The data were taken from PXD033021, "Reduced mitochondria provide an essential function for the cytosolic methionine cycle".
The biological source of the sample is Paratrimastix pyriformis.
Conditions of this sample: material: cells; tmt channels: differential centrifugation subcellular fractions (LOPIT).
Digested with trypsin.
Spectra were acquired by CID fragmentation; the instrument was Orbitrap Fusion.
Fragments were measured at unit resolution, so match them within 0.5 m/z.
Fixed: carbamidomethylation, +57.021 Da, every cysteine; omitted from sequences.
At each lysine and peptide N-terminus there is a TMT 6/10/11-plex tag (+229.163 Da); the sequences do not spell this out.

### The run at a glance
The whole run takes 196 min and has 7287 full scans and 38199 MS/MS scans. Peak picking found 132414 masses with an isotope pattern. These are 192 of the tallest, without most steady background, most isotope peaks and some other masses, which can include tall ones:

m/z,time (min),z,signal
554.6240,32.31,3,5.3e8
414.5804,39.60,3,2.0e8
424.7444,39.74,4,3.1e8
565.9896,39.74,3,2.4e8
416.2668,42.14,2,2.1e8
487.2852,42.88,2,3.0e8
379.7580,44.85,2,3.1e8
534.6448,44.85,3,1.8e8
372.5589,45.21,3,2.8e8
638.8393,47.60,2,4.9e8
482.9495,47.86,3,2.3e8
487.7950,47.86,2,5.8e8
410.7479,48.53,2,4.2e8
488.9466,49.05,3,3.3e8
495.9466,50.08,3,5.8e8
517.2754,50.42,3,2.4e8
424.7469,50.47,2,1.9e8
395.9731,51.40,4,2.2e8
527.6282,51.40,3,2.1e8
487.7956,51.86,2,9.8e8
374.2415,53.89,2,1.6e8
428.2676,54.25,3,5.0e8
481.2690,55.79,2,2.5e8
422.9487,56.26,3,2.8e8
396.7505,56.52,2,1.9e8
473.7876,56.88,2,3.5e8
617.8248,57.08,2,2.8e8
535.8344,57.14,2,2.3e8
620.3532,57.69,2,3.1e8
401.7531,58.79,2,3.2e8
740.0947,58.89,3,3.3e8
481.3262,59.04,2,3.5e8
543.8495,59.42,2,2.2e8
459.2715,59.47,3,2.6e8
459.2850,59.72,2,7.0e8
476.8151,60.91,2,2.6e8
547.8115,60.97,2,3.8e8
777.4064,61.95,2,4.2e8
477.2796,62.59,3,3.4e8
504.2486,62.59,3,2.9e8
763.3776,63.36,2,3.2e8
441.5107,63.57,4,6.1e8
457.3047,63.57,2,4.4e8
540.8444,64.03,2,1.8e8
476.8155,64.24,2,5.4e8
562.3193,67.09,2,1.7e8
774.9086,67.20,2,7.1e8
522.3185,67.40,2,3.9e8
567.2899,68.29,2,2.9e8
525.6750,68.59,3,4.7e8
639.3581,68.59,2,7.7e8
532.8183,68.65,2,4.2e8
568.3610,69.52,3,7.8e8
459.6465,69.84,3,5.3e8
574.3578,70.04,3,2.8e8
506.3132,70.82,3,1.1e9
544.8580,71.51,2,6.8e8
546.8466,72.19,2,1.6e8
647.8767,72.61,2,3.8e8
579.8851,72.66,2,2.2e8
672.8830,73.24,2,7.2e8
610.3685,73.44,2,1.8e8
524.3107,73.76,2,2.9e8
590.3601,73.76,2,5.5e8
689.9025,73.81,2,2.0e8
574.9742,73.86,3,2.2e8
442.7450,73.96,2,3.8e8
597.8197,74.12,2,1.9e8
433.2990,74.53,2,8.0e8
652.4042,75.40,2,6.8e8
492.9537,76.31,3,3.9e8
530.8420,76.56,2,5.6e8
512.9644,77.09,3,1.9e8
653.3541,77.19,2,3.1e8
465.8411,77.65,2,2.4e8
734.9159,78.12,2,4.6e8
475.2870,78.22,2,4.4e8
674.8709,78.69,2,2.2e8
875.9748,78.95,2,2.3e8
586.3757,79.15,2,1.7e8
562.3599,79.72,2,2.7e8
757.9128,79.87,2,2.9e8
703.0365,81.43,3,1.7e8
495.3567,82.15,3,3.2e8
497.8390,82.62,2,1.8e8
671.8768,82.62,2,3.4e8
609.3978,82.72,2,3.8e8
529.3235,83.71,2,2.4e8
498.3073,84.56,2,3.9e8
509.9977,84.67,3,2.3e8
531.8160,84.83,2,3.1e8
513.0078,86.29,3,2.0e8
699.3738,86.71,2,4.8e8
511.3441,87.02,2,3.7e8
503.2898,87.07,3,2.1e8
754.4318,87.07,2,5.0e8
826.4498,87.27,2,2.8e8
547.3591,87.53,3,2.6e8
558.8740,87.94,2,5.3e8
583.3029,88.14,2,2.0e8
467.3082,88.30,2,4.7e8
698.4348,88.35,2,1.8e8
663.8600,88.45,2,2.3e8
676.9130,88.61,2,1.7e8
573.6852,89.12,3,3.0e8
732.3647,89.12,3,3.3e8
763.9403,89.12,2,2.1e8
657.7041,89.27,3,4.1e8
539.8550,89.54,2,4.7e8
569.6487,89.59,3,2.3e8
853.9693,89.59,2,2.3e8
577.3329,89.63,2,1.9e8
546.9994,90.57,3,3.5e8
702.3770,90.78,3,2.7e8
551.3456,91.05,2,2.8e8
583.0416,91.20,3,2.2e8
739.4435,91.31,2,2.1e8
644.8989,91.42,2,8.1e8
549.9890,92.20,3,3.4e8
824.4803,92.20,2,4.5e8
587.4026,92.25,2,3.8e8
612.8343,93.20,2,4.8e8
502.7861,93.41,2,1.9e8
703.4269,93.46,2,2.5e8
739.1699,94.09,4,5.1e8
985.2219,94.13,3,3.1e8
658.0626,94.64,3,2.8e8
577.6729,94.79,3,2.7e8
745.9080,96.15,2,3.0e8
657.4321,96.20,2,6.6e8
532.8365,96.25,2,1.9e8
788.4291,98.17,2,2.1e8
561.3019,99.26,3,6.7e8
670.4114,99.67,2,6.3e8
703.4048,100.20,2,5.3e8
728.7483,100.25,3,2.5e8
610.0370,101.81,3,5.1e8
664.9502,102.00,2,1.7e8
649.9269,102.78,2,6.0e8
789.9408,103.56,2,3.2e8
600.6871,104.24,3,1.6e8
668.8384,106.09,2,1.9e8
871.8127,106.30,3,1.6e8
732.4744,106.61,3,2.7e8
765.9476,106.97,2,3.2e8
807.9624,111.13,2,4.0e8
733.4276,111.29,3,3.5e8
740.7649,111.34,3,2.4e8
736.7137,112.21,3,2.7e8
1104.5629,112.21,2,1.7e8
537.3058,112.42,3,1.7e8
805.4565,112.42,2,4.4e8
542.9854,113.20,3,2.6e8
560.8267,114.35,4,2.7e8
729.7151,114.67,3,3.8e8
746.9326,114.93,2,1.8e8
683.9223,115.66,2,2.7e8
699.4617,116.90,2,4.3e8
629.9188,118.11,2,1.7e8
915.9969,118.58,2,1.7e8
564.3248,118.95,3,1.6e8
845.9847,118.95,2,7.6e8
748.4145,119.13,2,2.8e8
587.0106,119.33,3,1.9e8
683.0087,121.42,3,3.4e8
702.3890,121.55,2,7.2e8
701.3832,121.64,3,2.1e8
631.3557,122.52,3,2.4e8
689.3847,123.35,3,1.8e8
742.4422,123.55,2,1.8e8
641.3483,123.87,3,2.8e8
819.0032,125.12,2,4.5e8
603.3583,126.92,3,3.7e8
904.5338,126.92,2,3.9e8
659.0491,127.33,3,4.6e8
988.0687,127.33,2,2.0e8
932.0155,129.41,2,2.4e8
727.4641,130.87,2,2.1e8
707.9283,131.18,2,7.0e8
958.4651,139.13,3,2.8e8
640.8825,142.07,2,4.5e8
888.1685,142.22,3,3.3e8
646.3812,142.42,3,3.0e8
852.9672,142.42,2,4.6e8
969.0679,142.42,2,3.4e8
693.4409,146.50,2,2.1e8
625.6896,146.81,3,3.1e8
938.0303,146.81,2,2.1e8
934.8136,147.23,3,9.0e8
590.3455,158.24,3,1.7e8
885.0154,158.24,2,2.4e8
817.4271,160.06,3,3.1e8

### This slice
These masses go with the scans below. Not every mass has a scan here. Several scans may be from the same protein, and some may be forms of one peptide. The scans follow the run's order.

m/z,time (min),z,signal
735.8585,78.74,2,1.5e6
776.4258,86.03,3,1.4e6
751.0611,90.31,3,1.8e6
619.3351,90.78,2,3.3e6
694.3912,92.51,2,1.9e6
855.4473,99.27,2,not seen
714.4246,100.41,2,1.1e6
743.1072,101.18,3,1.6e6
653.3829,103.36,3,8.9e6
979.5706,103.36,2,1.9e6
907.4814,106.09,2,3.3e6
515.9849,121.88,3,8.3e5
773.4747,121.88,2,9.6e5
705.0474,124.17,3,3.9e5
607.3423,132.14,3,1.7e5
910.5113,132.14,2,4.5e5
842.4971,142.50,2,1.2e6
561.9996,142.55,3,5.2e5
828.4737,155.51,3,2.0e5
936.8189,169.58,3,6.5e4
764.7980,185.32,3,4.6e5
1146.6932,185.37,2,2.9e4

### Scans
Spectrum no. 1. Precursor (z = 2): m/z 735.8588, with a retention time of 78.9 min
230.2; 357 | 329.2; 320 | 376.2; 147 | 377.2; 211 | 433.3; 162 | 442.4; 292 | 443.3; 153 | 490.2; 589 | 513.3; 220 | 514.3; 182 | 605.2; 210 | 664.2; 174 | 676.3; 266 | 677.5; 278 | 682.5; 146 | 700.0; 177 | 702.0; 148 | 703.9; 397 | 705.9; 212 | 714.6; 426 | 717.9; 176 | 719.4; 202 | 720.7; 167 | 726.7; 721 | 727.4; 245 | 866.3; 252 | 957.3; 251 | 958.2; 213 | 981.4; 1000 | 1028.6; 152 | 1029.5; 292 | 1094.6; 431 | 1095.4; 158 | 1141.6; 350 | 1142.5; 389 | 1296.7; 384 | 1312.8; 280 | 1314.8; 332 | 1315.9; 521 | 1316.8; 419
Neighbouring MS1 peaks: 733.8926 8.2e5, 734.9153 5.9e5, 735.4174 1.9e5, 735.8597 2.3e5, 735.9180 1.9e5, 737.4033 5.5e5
Peak labels:
  377.2 b(1) or y(3)
  490.2 y(4)
  605.2 y(5) or b(3)
  726.7 precursor-H2O 2+
  866.3 y(7) or b(5)
  981.4 b(6)
  1094.6 y(9) or b(7)
  1296.7 b(9)
Match: FVETCDISDR
Est. probability: 99%

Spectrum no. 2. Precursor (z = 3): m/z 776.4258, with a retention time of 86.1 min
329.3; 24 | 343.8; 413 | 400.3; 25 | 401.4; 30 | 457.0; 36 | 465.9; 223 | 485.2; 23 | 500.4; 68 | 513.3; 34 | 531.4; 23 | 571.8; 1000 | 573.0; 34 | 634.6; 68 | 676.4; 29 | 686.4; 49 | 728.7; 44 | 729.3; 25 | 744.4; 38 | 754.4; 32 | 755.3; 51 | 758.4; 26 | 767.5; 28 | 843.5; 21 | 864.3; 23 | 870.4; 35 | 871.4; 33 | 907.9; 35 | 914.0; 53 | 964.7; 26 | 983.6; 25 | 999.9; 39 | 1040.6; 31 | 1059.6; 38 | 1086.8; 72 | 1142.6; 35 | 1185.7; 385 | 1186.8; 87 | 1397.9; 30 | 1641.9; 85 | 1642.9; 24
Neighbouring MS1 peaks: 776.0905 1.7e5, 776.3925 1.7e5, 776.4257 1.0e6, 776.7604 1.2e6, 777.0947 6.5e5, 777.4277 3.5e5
Peak labels:
  329.3 b(1)
  343.8 y(4) 2+
  400.3 b(2)
  401.4 y(5) 2+
  465.9 y(6) 2+
  513.3 b(3)
  571.8 y(8) 2+
  686.4 y(4)
  729.3 y(11) 2+
  754.4 b(6)-NH3
  870.4 b(7)
  907.9 y(15) 2+
  964.7 y(16) 2+
  983.6 b(8)
  999.9 y(17) 2+
  1142.6 y(8)
  1185.7 b(10)
  1186.8 b(10) 13C
  1397.9 b(12)
  1641.9 b(14)
  1642.9 b(14) 13C
Match: VAINSGVLSDPDEDGPKR
Est. probability: 99%

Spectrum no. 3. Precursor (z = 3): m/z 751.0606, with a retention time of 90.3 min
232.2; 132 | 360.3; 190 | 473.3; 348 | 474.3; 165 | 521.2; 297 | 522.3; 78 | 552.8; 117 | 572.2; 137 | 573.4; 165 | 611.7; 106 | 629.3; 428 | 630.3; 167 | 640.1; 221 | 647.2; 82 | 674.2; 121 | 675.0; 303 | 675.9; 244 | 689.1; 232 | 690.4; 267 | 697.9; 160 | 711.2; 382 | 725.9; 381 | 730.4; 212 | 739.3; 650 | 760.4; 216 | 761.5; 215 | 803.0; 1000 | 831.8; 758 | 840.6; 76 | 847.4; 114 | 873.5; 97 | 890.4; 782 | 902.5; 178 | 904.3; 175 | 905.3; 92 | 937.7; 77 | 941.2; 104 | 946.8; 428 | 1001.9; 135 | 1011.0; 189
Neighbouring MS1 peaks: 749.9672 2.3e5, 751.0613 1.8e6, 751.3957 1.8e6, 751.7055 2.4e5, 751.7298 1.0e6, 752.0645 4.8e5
Peak labels:
  232.2 y(2)
  360.3 y(3)
  473.3 y(4)
  521.2 b(3)
  522.3 b(3) 13C
  572.2 y(5)
  611.7 b(11) 2+
  629.3 y(6)
  630.3 y(6) 13C
  640.1 b(12) 2+
  674.2 y(14) 2+
  711.2 b(14) 2+
  730.4 y(7)
  760.4 b(6)
  803.0 b(16)-H2O 2+
  840.6 b(17) 2+
  847.4 b(7)
  890.4 b(18) 2+
  902.5 y(9)
  904.3 b(8)
  905.3 b(8) 13C
  937.7 b(19)-H2O 2+
  946.8 b(19) 2+
Match: YGAPAASGPYGGAATTGVLQGR
Est. probability: 99%

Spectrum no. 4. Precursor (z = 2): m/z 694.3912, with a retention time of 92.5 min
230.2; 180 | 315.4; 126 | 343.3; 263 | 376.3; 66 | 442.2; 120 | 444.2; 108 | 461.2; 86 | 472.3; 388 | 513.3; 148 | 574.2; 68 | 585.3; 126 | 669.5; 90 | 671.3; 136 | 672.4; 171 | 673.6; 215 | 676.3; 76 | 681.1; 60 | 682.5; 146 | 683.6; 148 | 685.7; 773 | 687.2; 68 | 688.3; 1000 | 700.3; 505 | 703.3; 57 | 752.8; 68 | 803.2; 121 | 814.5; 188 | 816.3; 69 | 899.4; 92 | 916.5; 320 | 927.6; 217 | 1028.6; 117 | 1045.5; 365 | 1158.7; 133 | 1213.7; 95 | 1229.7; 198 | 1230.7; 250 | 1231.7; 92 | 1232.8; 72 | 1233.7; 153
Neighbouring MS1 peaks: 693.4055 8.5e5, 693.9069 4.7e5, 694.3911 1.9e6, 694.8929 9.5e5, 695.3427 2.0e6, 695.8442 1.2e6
Peak labels:
  315.4 a(1)
  343.3 b(1)
  444.2 y(4)-NH3 or a(2)
  461.2 y(4)
  472.3 b(2)
  574.2 y(5)
  585.3 b(3)
  671.3 y(6)-NH3
  672.4 a(4)
  682.5 b(4)-H2O
  685.7 precursor-H2O 2+
  688.3 y(6)
  700.3 b(4)
  814.5 b(5)
  899.4 y(8)-NH3
  916.5 y(8)
  927.6 b(6)
  1028.6 b(7)
  1045.5 y(9)
  1213.7 b(9)
Match: LELDNITQGR
Est. probability: 99%

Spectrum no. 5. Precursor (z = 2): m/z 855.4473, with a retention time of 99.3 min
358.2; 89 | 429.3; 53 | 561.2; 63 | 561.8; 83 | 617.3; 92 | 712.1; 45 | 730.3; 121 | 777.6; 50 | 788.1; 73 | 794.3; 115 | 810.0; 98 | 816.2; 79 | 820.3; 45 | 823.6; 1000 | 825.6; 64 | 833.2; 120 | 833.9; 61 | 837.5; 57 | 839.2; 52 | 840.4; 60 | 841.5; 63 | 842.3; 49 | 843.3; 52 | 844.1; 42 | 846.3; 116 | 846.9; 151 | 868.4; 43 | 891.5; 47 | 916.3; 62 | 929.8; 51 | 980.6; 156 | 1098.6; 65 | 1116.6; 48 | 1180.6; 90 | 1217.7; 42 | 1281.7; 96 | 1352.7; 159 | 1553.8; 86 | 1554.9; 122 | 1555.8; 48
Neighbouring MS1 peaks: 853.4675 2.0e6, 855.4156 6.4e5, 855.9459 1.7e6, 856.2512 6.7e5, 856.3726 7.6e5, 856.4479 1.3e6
Peak labels:
  358.2 b(1)
  429.3 b(2)
  617.3 b(4)
  730.3 b(5)
  777.6 y(7)-NH3
  794.3 y(7)
  846.3 precursor-H2O 2+
  916.3 b(6)
  980.6 y(8)
  1098.6 b(8)-H2O
  1116.6 b(8)
  1180.6 y(10)
  1217.7 b(9)
  1281.7 y(11)
  1352.7 y(12)
Match: QATSLWSITSACR
Est. probability: 99%

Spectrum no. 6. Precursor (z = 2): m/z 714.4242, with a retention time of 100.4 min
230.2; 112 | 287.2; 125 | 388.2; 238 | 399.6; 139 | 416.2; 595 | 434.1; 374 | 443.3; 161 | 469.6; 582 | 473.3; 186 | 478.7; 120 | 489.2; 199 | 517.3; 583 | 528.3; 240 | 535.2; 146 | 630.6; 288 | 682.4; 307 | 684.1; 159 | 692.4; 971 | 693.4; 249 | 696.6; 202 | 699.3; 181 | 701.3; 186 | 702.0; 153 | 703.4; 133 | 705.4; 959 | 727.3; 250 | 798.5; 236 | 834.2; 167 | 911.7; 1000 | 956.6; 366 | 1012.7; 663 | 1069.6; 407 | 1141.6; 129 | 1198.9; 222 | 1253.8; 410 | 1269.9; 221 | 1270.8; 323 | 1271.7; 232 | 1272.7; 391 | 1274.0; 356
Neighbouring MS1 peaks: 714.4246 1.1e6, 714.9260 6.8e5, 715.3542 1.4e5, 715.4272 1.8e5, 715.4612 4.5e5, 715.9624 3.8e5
Peak labels:
  287.2 b(1)
  388.2 a(2)
  416.2 b(2)
  489.2 a(3)
  517.3 b(3)
  630.6 y(6)
  699.3 a(5)
  701.3 y(7)
  705.4 precursor-H2O 2+
  727.3 b(5)
  798.5 b(6)
  911.7 y(9)
  956.6 b(8)
  1012.7 y(10)
  1069.6 b(9)
  1141.6 y(11)
  1253.8 b(11)
Match: GETPIASALLAR
Est. probability: 99%

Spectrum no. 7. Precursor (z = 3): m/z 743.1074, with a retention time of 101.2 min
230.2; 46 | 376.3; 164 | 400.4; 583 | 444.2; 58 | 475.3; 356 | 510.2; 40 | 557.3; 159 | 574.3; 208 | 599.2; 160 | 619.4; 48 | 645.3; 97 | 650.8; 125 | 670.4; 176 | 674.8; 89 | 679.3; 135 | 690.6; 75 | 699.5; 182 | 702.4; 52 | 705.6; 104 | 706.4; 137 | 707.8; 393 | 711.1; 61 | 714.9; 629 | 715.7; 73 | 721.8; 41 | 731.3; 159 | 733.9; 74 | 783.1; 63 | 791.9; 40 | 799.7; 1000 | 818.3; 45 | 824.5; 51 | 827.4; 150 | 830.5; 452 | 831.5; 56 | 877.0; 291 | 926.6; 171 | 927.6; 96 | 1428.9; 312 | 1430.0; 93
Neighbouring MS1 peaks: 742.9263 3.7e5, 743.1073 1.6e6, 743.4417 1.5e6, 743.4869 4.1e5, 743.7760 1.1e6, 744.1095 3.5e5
Peak labels:
  376.3 y(1)
  400.4 y(6) 2+
  475.3 y(2)
  557.3 y(3)-NH3
  574.3 y(3)
  645.3 y(4)
  650.8 y(12) 2+ or b(11) 2+
  670.4 b(12)-H2O 2+
  679.3 b(12) 2+
  690.6 y(13)-H2O 2+
  699.5 y(13) 2+
  702.4 y(5)
  706.4 b(13)-H2O 2+ or b(13)-NH3 2+
  714.9 b(13) 2+
  731.3 b(5)
  783.1 b(15)-H2O 2+
  791.9 b(15) 2+
  799.7 y(6)
  818.3 b(16)-H2O 2+
  827.4 b(16) 2+
  830.5 b(6)
  831.5 b(6) 13C
  877.0 b(17) 2+
  926.6 b(18) 2+
  1428.9 b(13)
  1430.0 b(13) 13C
Match: TVLTSVPTANSGAPGAVVK
Est. probability: 99%

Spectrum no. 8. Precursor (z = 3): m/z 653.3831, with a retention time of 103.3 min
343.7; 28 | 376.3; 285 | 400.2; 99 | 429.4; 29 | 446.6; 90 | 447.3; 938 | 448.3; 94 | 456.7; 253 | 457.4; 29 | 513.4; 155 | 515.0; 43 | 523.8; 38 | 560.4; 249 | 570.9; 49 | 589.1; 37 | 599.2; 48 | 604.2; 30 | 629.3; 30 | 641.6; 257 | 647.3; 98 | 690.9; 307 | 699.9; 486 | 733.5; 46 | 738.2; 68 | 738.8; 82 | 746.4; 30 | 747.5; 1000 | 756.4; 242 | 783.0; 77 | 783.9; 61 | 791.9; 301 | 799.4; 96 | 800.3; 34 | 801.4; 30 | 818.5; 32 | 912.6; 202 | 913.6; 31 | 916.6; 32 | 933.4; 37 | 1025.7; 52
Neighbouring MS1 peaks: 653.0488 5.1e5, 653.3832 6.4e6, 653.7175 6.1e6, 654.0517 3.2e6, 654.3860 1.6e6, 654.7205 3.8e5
Peak labels:
  376.3 y(1)
  400.2 b(7) 2+
  429.4 y(2)-H2O
  447.3 y(2)
  448.3 y(2) 13C
  456.7 b(8) 2+
  513.4 b(9) 2+
  515.0 y(8)-H2O 2+
  523.8 y(8) 2+
  560.4 y(3)
  570.9 b(10) 2+
  690.9 b(13)-H2O 2+
  699.9 b(13) 2+
  733.5 y(13)-H2O 2+
  747.5 b(14)-H2O 2+
  756.4 b(14) 2+
  783.0 b(15)-H2O 2+
  791.9 b(15) 2+
  799.4 b(7)
  800.3 b(7) 13C
  818.5 y(6)
  912.6 b(8)
  913.6 b(8) 13C
  916.6 y(7)-NH3
  933.4 y(7)
  1025.7 b(9)
Match: ASSGGPLILDGNSIAK
Est. probability: 99%

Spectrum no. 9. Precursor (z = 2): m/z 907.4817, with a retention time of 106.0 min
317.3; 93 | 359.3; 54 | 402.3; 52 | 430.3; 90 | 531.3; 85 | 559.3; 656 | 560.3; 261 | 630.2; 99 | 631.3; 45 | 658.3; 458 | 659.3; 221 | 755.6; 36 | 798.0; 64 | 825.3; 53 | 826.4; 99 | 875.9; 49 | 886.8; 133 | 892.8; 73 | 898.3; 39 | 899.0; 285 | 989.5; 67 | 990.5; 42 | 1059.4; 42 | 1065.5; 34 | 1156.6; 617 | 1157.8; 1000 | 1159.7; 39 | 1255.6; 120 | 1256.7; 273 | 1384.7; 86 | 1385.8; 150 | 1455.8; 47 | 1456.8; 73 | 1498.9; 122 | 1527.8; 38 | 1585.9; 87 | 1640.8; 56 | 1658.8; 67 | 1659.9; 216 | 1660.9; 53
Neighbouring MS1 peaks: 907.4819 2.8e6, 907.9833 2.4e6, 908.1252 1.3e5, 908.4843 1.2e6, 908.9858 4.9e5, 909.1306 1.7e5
Peak labels: none
Match: no reliable match

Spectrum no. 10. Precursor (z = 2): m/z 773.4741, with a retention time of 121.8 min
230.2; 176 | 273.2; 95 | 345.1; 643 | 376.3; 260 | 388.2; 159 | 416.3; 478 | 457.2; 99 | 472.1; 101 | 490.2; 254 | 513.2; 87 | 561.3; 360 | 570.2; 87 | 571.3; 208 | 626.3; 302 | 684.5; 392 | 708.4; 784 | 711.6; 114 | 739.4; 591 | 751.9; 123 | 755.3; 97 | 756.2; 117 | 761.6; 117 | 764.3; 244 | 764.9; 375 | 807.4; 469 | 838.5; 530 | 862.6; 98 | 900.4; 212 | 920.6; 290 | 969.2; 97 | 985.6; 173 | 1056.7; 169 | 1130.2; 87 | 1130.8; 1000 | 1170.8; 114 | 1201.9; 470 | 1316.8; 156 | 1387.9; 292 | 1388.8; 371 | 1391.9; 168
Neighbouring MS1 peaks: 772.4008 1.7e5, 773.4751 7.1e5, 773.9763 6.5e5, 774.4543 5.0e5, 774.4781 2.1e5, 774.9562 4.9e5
Peak labels:
  345.1 b(1)
  376.3 y(1)
  388.2 a(2)
  416.3 b(2)
  490.2 y(2)
  513.2 b(3)
  561.3 y(3)
  626.3 b(4)
  708.4 y(4)
  739.4 b(5)
  764.3 precursor-H2O 2+
  807.4 y(5)
  838.5 b(6)
  920.6 y(6)
  985.6 b(7)
  1056.7 b(8)
  1130.8 y(8)
  1170.8 b(9)
  1201.9 y(9)
Match: DAPLLVFANK
Est. probability: 99%

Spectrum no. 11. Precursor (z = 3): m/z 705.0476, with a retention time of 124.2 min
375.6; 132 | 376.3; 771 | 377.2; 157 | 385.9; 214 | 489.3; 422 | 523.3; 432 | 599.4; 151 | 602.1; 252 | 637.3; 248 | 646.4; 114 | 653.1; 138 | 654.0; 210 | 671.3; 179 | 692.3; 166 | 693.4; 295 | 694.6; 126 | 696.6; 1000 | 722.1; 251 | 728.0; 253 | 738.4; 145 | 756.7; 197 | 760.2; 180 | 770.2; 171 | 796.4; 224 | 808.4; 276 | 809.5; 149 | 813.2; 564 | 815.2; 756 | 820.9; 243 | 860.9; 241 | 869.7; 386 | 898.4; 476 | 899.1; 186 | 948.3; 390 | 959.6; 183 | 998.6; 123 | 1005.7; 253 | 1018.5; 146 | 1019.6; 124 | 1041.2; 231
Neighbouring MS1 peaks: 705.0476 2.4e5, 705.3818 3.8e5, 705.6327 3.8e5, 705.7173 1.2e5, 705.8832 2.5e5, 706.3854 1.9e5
Peak labels:
  376.3 y(1)
  489.3 y(2)
  692.3 b(10) 2+
  756.7 b(11) 2+
  808.4 b(5)
  809.5 b(5) 13C
  813.2 b(12) 2+
  869.7 b(13) 2+
  1018.5 b(7)
Match: FVACTPLGCM[+15.9949]ELLK
Est. probability: 90%

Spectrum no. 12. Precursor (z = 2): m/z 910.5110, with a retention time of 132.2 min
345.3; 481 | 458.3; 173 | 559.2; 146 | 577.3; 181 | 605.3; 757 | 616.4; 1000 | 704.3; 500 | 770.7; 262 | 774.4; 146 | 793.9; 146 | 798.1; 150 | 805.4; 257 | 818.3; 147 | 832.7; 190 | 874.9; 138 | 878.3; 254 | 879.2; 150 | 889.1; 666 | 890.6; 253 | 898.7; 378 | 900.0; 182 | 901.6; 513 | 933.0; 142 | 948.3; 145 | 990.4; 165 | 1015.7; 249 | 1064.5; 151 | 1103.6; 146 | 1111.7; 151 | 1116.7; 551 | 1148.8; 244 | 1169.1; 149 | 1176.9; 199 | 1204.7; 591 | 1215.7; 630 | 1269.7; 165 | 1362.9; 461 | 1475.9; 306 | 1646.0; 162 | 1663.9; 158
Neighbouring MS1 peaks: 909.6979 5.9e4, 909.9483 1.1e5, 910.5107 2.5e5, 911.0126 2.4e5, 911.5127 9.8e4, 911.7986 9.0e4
Peak labels:
  345.3 b(1)
  458.3 b(2)
  577.3 a(3)
  605.3 b(3)
  616.4 y(6)
  704.3 b(4)
  805.4 b(5)
  901.6 precursor-H2O 2+
  1015.7 y(10)
  1116.7 y(11)
  1204.7 b(9)
  1215.7 y(12)
  1362.9 y(13)
  1475.9 y(14)
  1646.0 b(14)
Match: DLFVTGNLDAASLVR
Est. probability: 99%

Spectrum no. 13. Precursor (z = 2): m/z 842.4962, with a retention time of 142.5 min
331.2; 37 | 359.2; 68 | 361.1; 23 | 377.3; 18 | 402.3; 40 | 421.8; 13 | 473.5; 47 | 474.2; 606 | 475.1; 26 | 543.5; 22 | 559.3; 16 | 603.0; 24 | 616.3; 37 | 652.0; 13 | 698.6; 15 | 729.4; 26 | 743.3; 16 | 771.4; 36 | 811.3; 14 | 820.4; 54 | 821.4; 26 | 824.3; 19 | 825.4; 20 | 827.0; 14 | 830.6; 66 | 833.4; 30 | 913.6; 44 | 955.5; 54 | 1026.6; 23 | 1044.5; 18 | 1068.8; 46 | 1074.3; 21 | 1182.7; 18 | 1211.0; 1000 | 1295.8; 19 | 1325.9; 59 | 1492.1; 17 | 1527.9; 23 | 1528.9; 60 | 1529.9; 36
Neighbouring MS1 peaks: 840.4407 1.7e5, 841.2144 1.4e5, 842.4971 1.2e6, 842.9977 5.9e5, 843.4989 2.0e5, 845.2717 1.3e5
Peak labels:
  331.2 a(1)
  359.2 b(1)
  474.2 b(2)
  475.1 b(2) 13C
  559.3 y(5)
  616.3 y(6)
  729.4 y(7)
  771.4 b(5)
  913.6 y(9)
  955.5 b(7)
  1026.6 y(10)
  1068.8 b(8)
  1182.7 b(10)
  1211.0 y(12)
  1295.8 b(11)
  1325.9 y(13)
Match: EDPSLALLGGLTLR
Est. probability: 99%

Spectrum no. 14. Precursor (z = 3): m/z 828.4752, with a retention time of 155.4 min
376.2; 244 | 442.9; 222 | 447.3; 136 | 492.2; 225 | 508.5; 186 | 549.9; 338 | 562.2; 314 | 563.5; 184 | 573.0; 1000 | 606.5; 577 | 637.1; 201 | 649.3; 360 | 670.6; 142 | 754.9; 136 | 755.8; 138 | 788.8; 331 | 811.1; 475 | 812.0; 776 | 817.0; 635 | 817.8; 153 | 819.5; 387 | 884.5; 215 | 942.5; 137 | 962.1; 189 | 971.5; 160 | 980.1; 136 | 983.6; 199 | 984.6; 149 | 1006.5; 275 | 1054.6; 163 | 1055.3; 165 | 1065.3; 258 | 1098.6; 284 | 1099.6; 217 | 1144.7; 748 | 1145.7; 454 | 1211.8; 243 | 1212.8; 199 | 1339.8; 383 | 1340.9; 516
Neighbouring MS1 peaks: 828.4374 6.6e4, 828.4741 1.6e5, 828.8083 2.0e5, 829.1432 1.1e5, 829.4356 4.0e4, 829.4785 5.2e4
Peak labels:
  376.2 y(1)
  442.9 b(6) 2+
  447.3 y(2)
  549.9 b(8) 2+
  562.2 y(3)
  573.0 y(9) 2+
  606.5 b(9) 2+
  637.1 y(10) 2+
  649.3 y(4)
  670.6 b(10) 2+
  819.5 y(6)
  884.5 b(6)
  983.6 b(7)
  984.6 b(7) 13C
  1054.6 b(18) 2+
  1098.6 b(8)
  1099.6 b(8) 13C
  1144.7 y(9)
  1145.7 y(9) 13C
  1211.8 b(9)
  1212.8 b(9) 13C
  1339.8 b(10)
Match: ALVELEVDIQPLDGLSDAK
Est. probability: 99%

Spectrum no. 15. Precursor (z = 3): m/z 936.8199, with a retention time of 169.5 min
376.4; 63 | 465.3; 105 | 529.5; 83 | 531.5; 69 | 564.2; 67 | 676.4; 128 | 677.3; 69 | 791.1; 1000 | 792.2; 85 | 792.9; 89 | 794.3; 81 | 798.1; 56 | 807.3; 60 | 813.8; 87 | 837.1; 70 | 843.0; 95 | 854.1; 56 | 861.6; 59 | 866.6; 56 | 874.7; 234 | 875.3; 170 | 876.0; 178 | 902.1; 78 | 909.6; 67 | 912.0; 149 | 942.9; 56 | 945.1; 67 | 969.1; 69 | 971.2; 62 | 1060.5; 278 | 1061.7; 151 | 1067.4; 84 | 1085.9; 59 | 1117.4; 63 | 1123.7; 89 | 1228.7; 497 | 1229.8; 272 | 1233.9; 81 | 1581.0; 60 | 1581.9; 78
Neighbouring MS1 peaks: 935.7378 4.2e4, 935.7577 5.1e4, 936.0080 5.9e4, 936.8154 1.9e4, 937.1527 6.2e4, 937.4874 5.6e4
Peak labels:
  376.4 y(1)
  465.3 b(7) 2+
  529.5 b(3)
  564.2 y(3)
  676.4 b(4)
  677.3 b(4) 13C
  791.1 y(14) 2+
  807.3 y(5)
  813.8 b(14) 2+
  874.7 y(16) 2+
  969.1 y(18) 2+
  1060.5 b(8)
  1061.7 b(8) 13C
  1067.4 y(20) 2+
  1228.7 b(10)
  1229.8 b(10) 13C
  1581.0 y(14)
Match: DLAFPVGMPAPPGFGFGGGGWGMK
Est. probability: 90%

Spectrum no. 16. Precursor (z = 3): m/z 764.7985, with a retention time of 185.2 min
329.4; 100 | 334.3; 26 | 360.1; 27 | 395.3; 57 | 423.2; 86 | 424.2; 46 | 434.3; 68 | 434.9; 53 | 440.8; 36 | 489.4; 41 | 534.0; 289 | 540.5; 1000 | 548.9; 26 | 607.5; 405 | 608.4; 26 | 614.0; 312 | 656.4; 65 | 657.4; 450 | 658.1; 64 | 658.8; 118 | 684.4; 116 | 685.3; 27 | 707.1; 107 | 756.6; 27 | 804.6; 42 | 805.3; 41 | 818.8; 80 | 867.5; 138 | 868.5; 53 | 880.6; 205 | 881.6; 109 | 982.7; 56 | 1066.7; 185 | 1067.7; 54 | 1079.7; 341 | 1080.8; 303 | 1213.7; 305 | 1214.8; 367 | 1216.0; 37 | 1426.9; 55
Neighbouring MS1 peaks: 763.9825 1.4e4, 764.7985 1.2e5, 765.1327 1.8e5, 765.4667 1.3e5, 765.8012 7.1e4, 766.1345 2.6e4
Peak labels:
  329.4 b(1) or y(4) 2+
  434.3 y(6) 2+
  489.4 y(2)
  534.0 b(7) 2+
  540.5 y(8) 2+
  607.5 b(8) 2+
  614.0 y(9) 2+
  657.4 y(4)
  684.4 b(4)
  685.3 b(4) 13C
  707.1 y(10) 2+
  756.6 y(11) 2+
  805.3 y(12) 2+
  818.8 b(12) 2+
  867.5 y(6)
  868.5 y(6) 13C
  880.6 b(6)
  881.6 b(6) 13C
  1066.7 b(7)
  1067.7 b(7) 13C
  1079.7 y(8)
  1213.7 b(8)
Match: VELLPVWFPDPLPALK
Est. probability: 99%

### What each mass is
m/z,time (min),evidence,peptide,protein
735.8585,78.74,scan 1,FVETCDISDR,Rho GTPase-activating protein 17 (A0ABQ8UU91)
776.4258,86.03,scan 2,VAINSGVLSDPDEDGPKR,F-box domain-containing protein (A0ABQ8U9N6)
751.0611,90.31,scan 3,YGAPAASGPYGGAATTGVLQGR,Rho GTPase-activating protein 17 (A0ABQ8UU91)
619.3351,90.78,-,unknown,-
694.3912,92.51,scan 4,LELDNITQGR,Adp-ribosylation factor (A0ABQ8U713)
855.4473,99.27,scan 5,QATSLWSITSACR,F-box domain-containing protein (A0ABQ8U9N6)
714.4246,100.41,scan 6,GETPIASALLAR,Vacuolar protein sorting-associated protein vps13 (A0ABQ8UCD0)
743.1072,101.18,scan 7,TVLTSVPTANSGAPGAVVK,Vacuolar protein sorting-associated protein vps13 (A0ABQ8UCD0)
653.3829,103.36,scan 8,ASSGGPLILDGNSIAK,Bifunctional protein FolD 2 (A0ABQ8USU7)
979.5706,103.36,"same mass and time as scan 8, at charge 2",ASSGGPLILDGNSIAK,Bifunctional protein FolD 2 (A0ABQ8USU7)
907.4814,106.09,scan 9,unknown,-
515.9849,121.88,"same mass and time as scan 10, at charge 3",DAPLLVFANK,Adp-ribosylation factor (A0ABQ8U713)
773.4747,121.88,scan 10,DAPLLVFANK,Adp-ribosylation factor (A0ABQ8U713)
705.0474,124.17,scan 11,FVACTPLGCM[+15.9949]ELLK,Bifunctional protein FolD 2 (A0ABQ8USU7)
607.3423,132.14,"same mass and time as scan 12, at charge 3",DLFVTGNLDAASLVR,F-box domain-containing protein (A0ABQ8UN40)
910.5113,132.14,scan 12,DLFVTGNLDAASLVR,F-box domain-containing protein (A0ABQ8UN40)
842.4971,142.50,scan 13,EDPSLALLGGLTLR,F-box domain-containing protein (A0ABQ8U9N6)
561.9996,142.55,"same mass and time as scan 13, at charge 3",EDPSLALLGGLTLR,F-box domain-containing protein (A0ABQ8U9N6)
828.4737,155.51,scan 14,ALVELEVDIQPLDGLSDAK,Vacuolar protein sorting-associated protein vps13 (A0ABQ8UCD0)
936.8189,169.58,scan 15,DLAFPVGMPAPPGFGFGGGGWGMK,F-box domain-containing protein (A0ABQ8U9N6)
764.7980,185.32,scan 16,VELLPVWFPDPLPALK,F-box domain-containing protein (A0ABQ8U9N6)
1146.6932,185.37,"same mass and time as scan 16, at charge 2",VELLPVWFPDPLPALK,F-box domain-containing protein (A0ABQ8U9N6)

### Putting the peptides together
- Scans 1 and 3: 2 peptides of Rho GTPase-activating protein 17 (PAPYR_1046, A0ABQ8UU91). These scans cover residues 106-115 and 754-775 of its 1591 residues.
- Scans 2, 5, 13, 15 and 16: 5 peptides of F-box domain-containing protein (PAPYR_8922, A0ABQ8U9N6). These scans cover residues 583-606, 769-782, 825-842, 955-970 and 1204-1216 of its 1281 residues.
- Scans 4 and 10: 2 peptides of Adp-ribosylation factor (PAPYR_11155, A0ABQ8U713). These scans cover residues 128-137 and 153-162 of its 193 residues.
- Scans 6, 7 and 14: 3 peptides of Vacuolar protein sorting-associated protein vps13 (PAPYR_9287, A0ABQ8UCD0). These scans cover residues 713-731, 1019-1037 and 1462-1473 of its 2165 residues.
- Scans 8 and 11: 2 peptides of Bifunctional protein FolD 2 (PAPYR_3253, A0ABQ8USU7). These scans cover residues 8-23 and 150-163 of its 336 residues.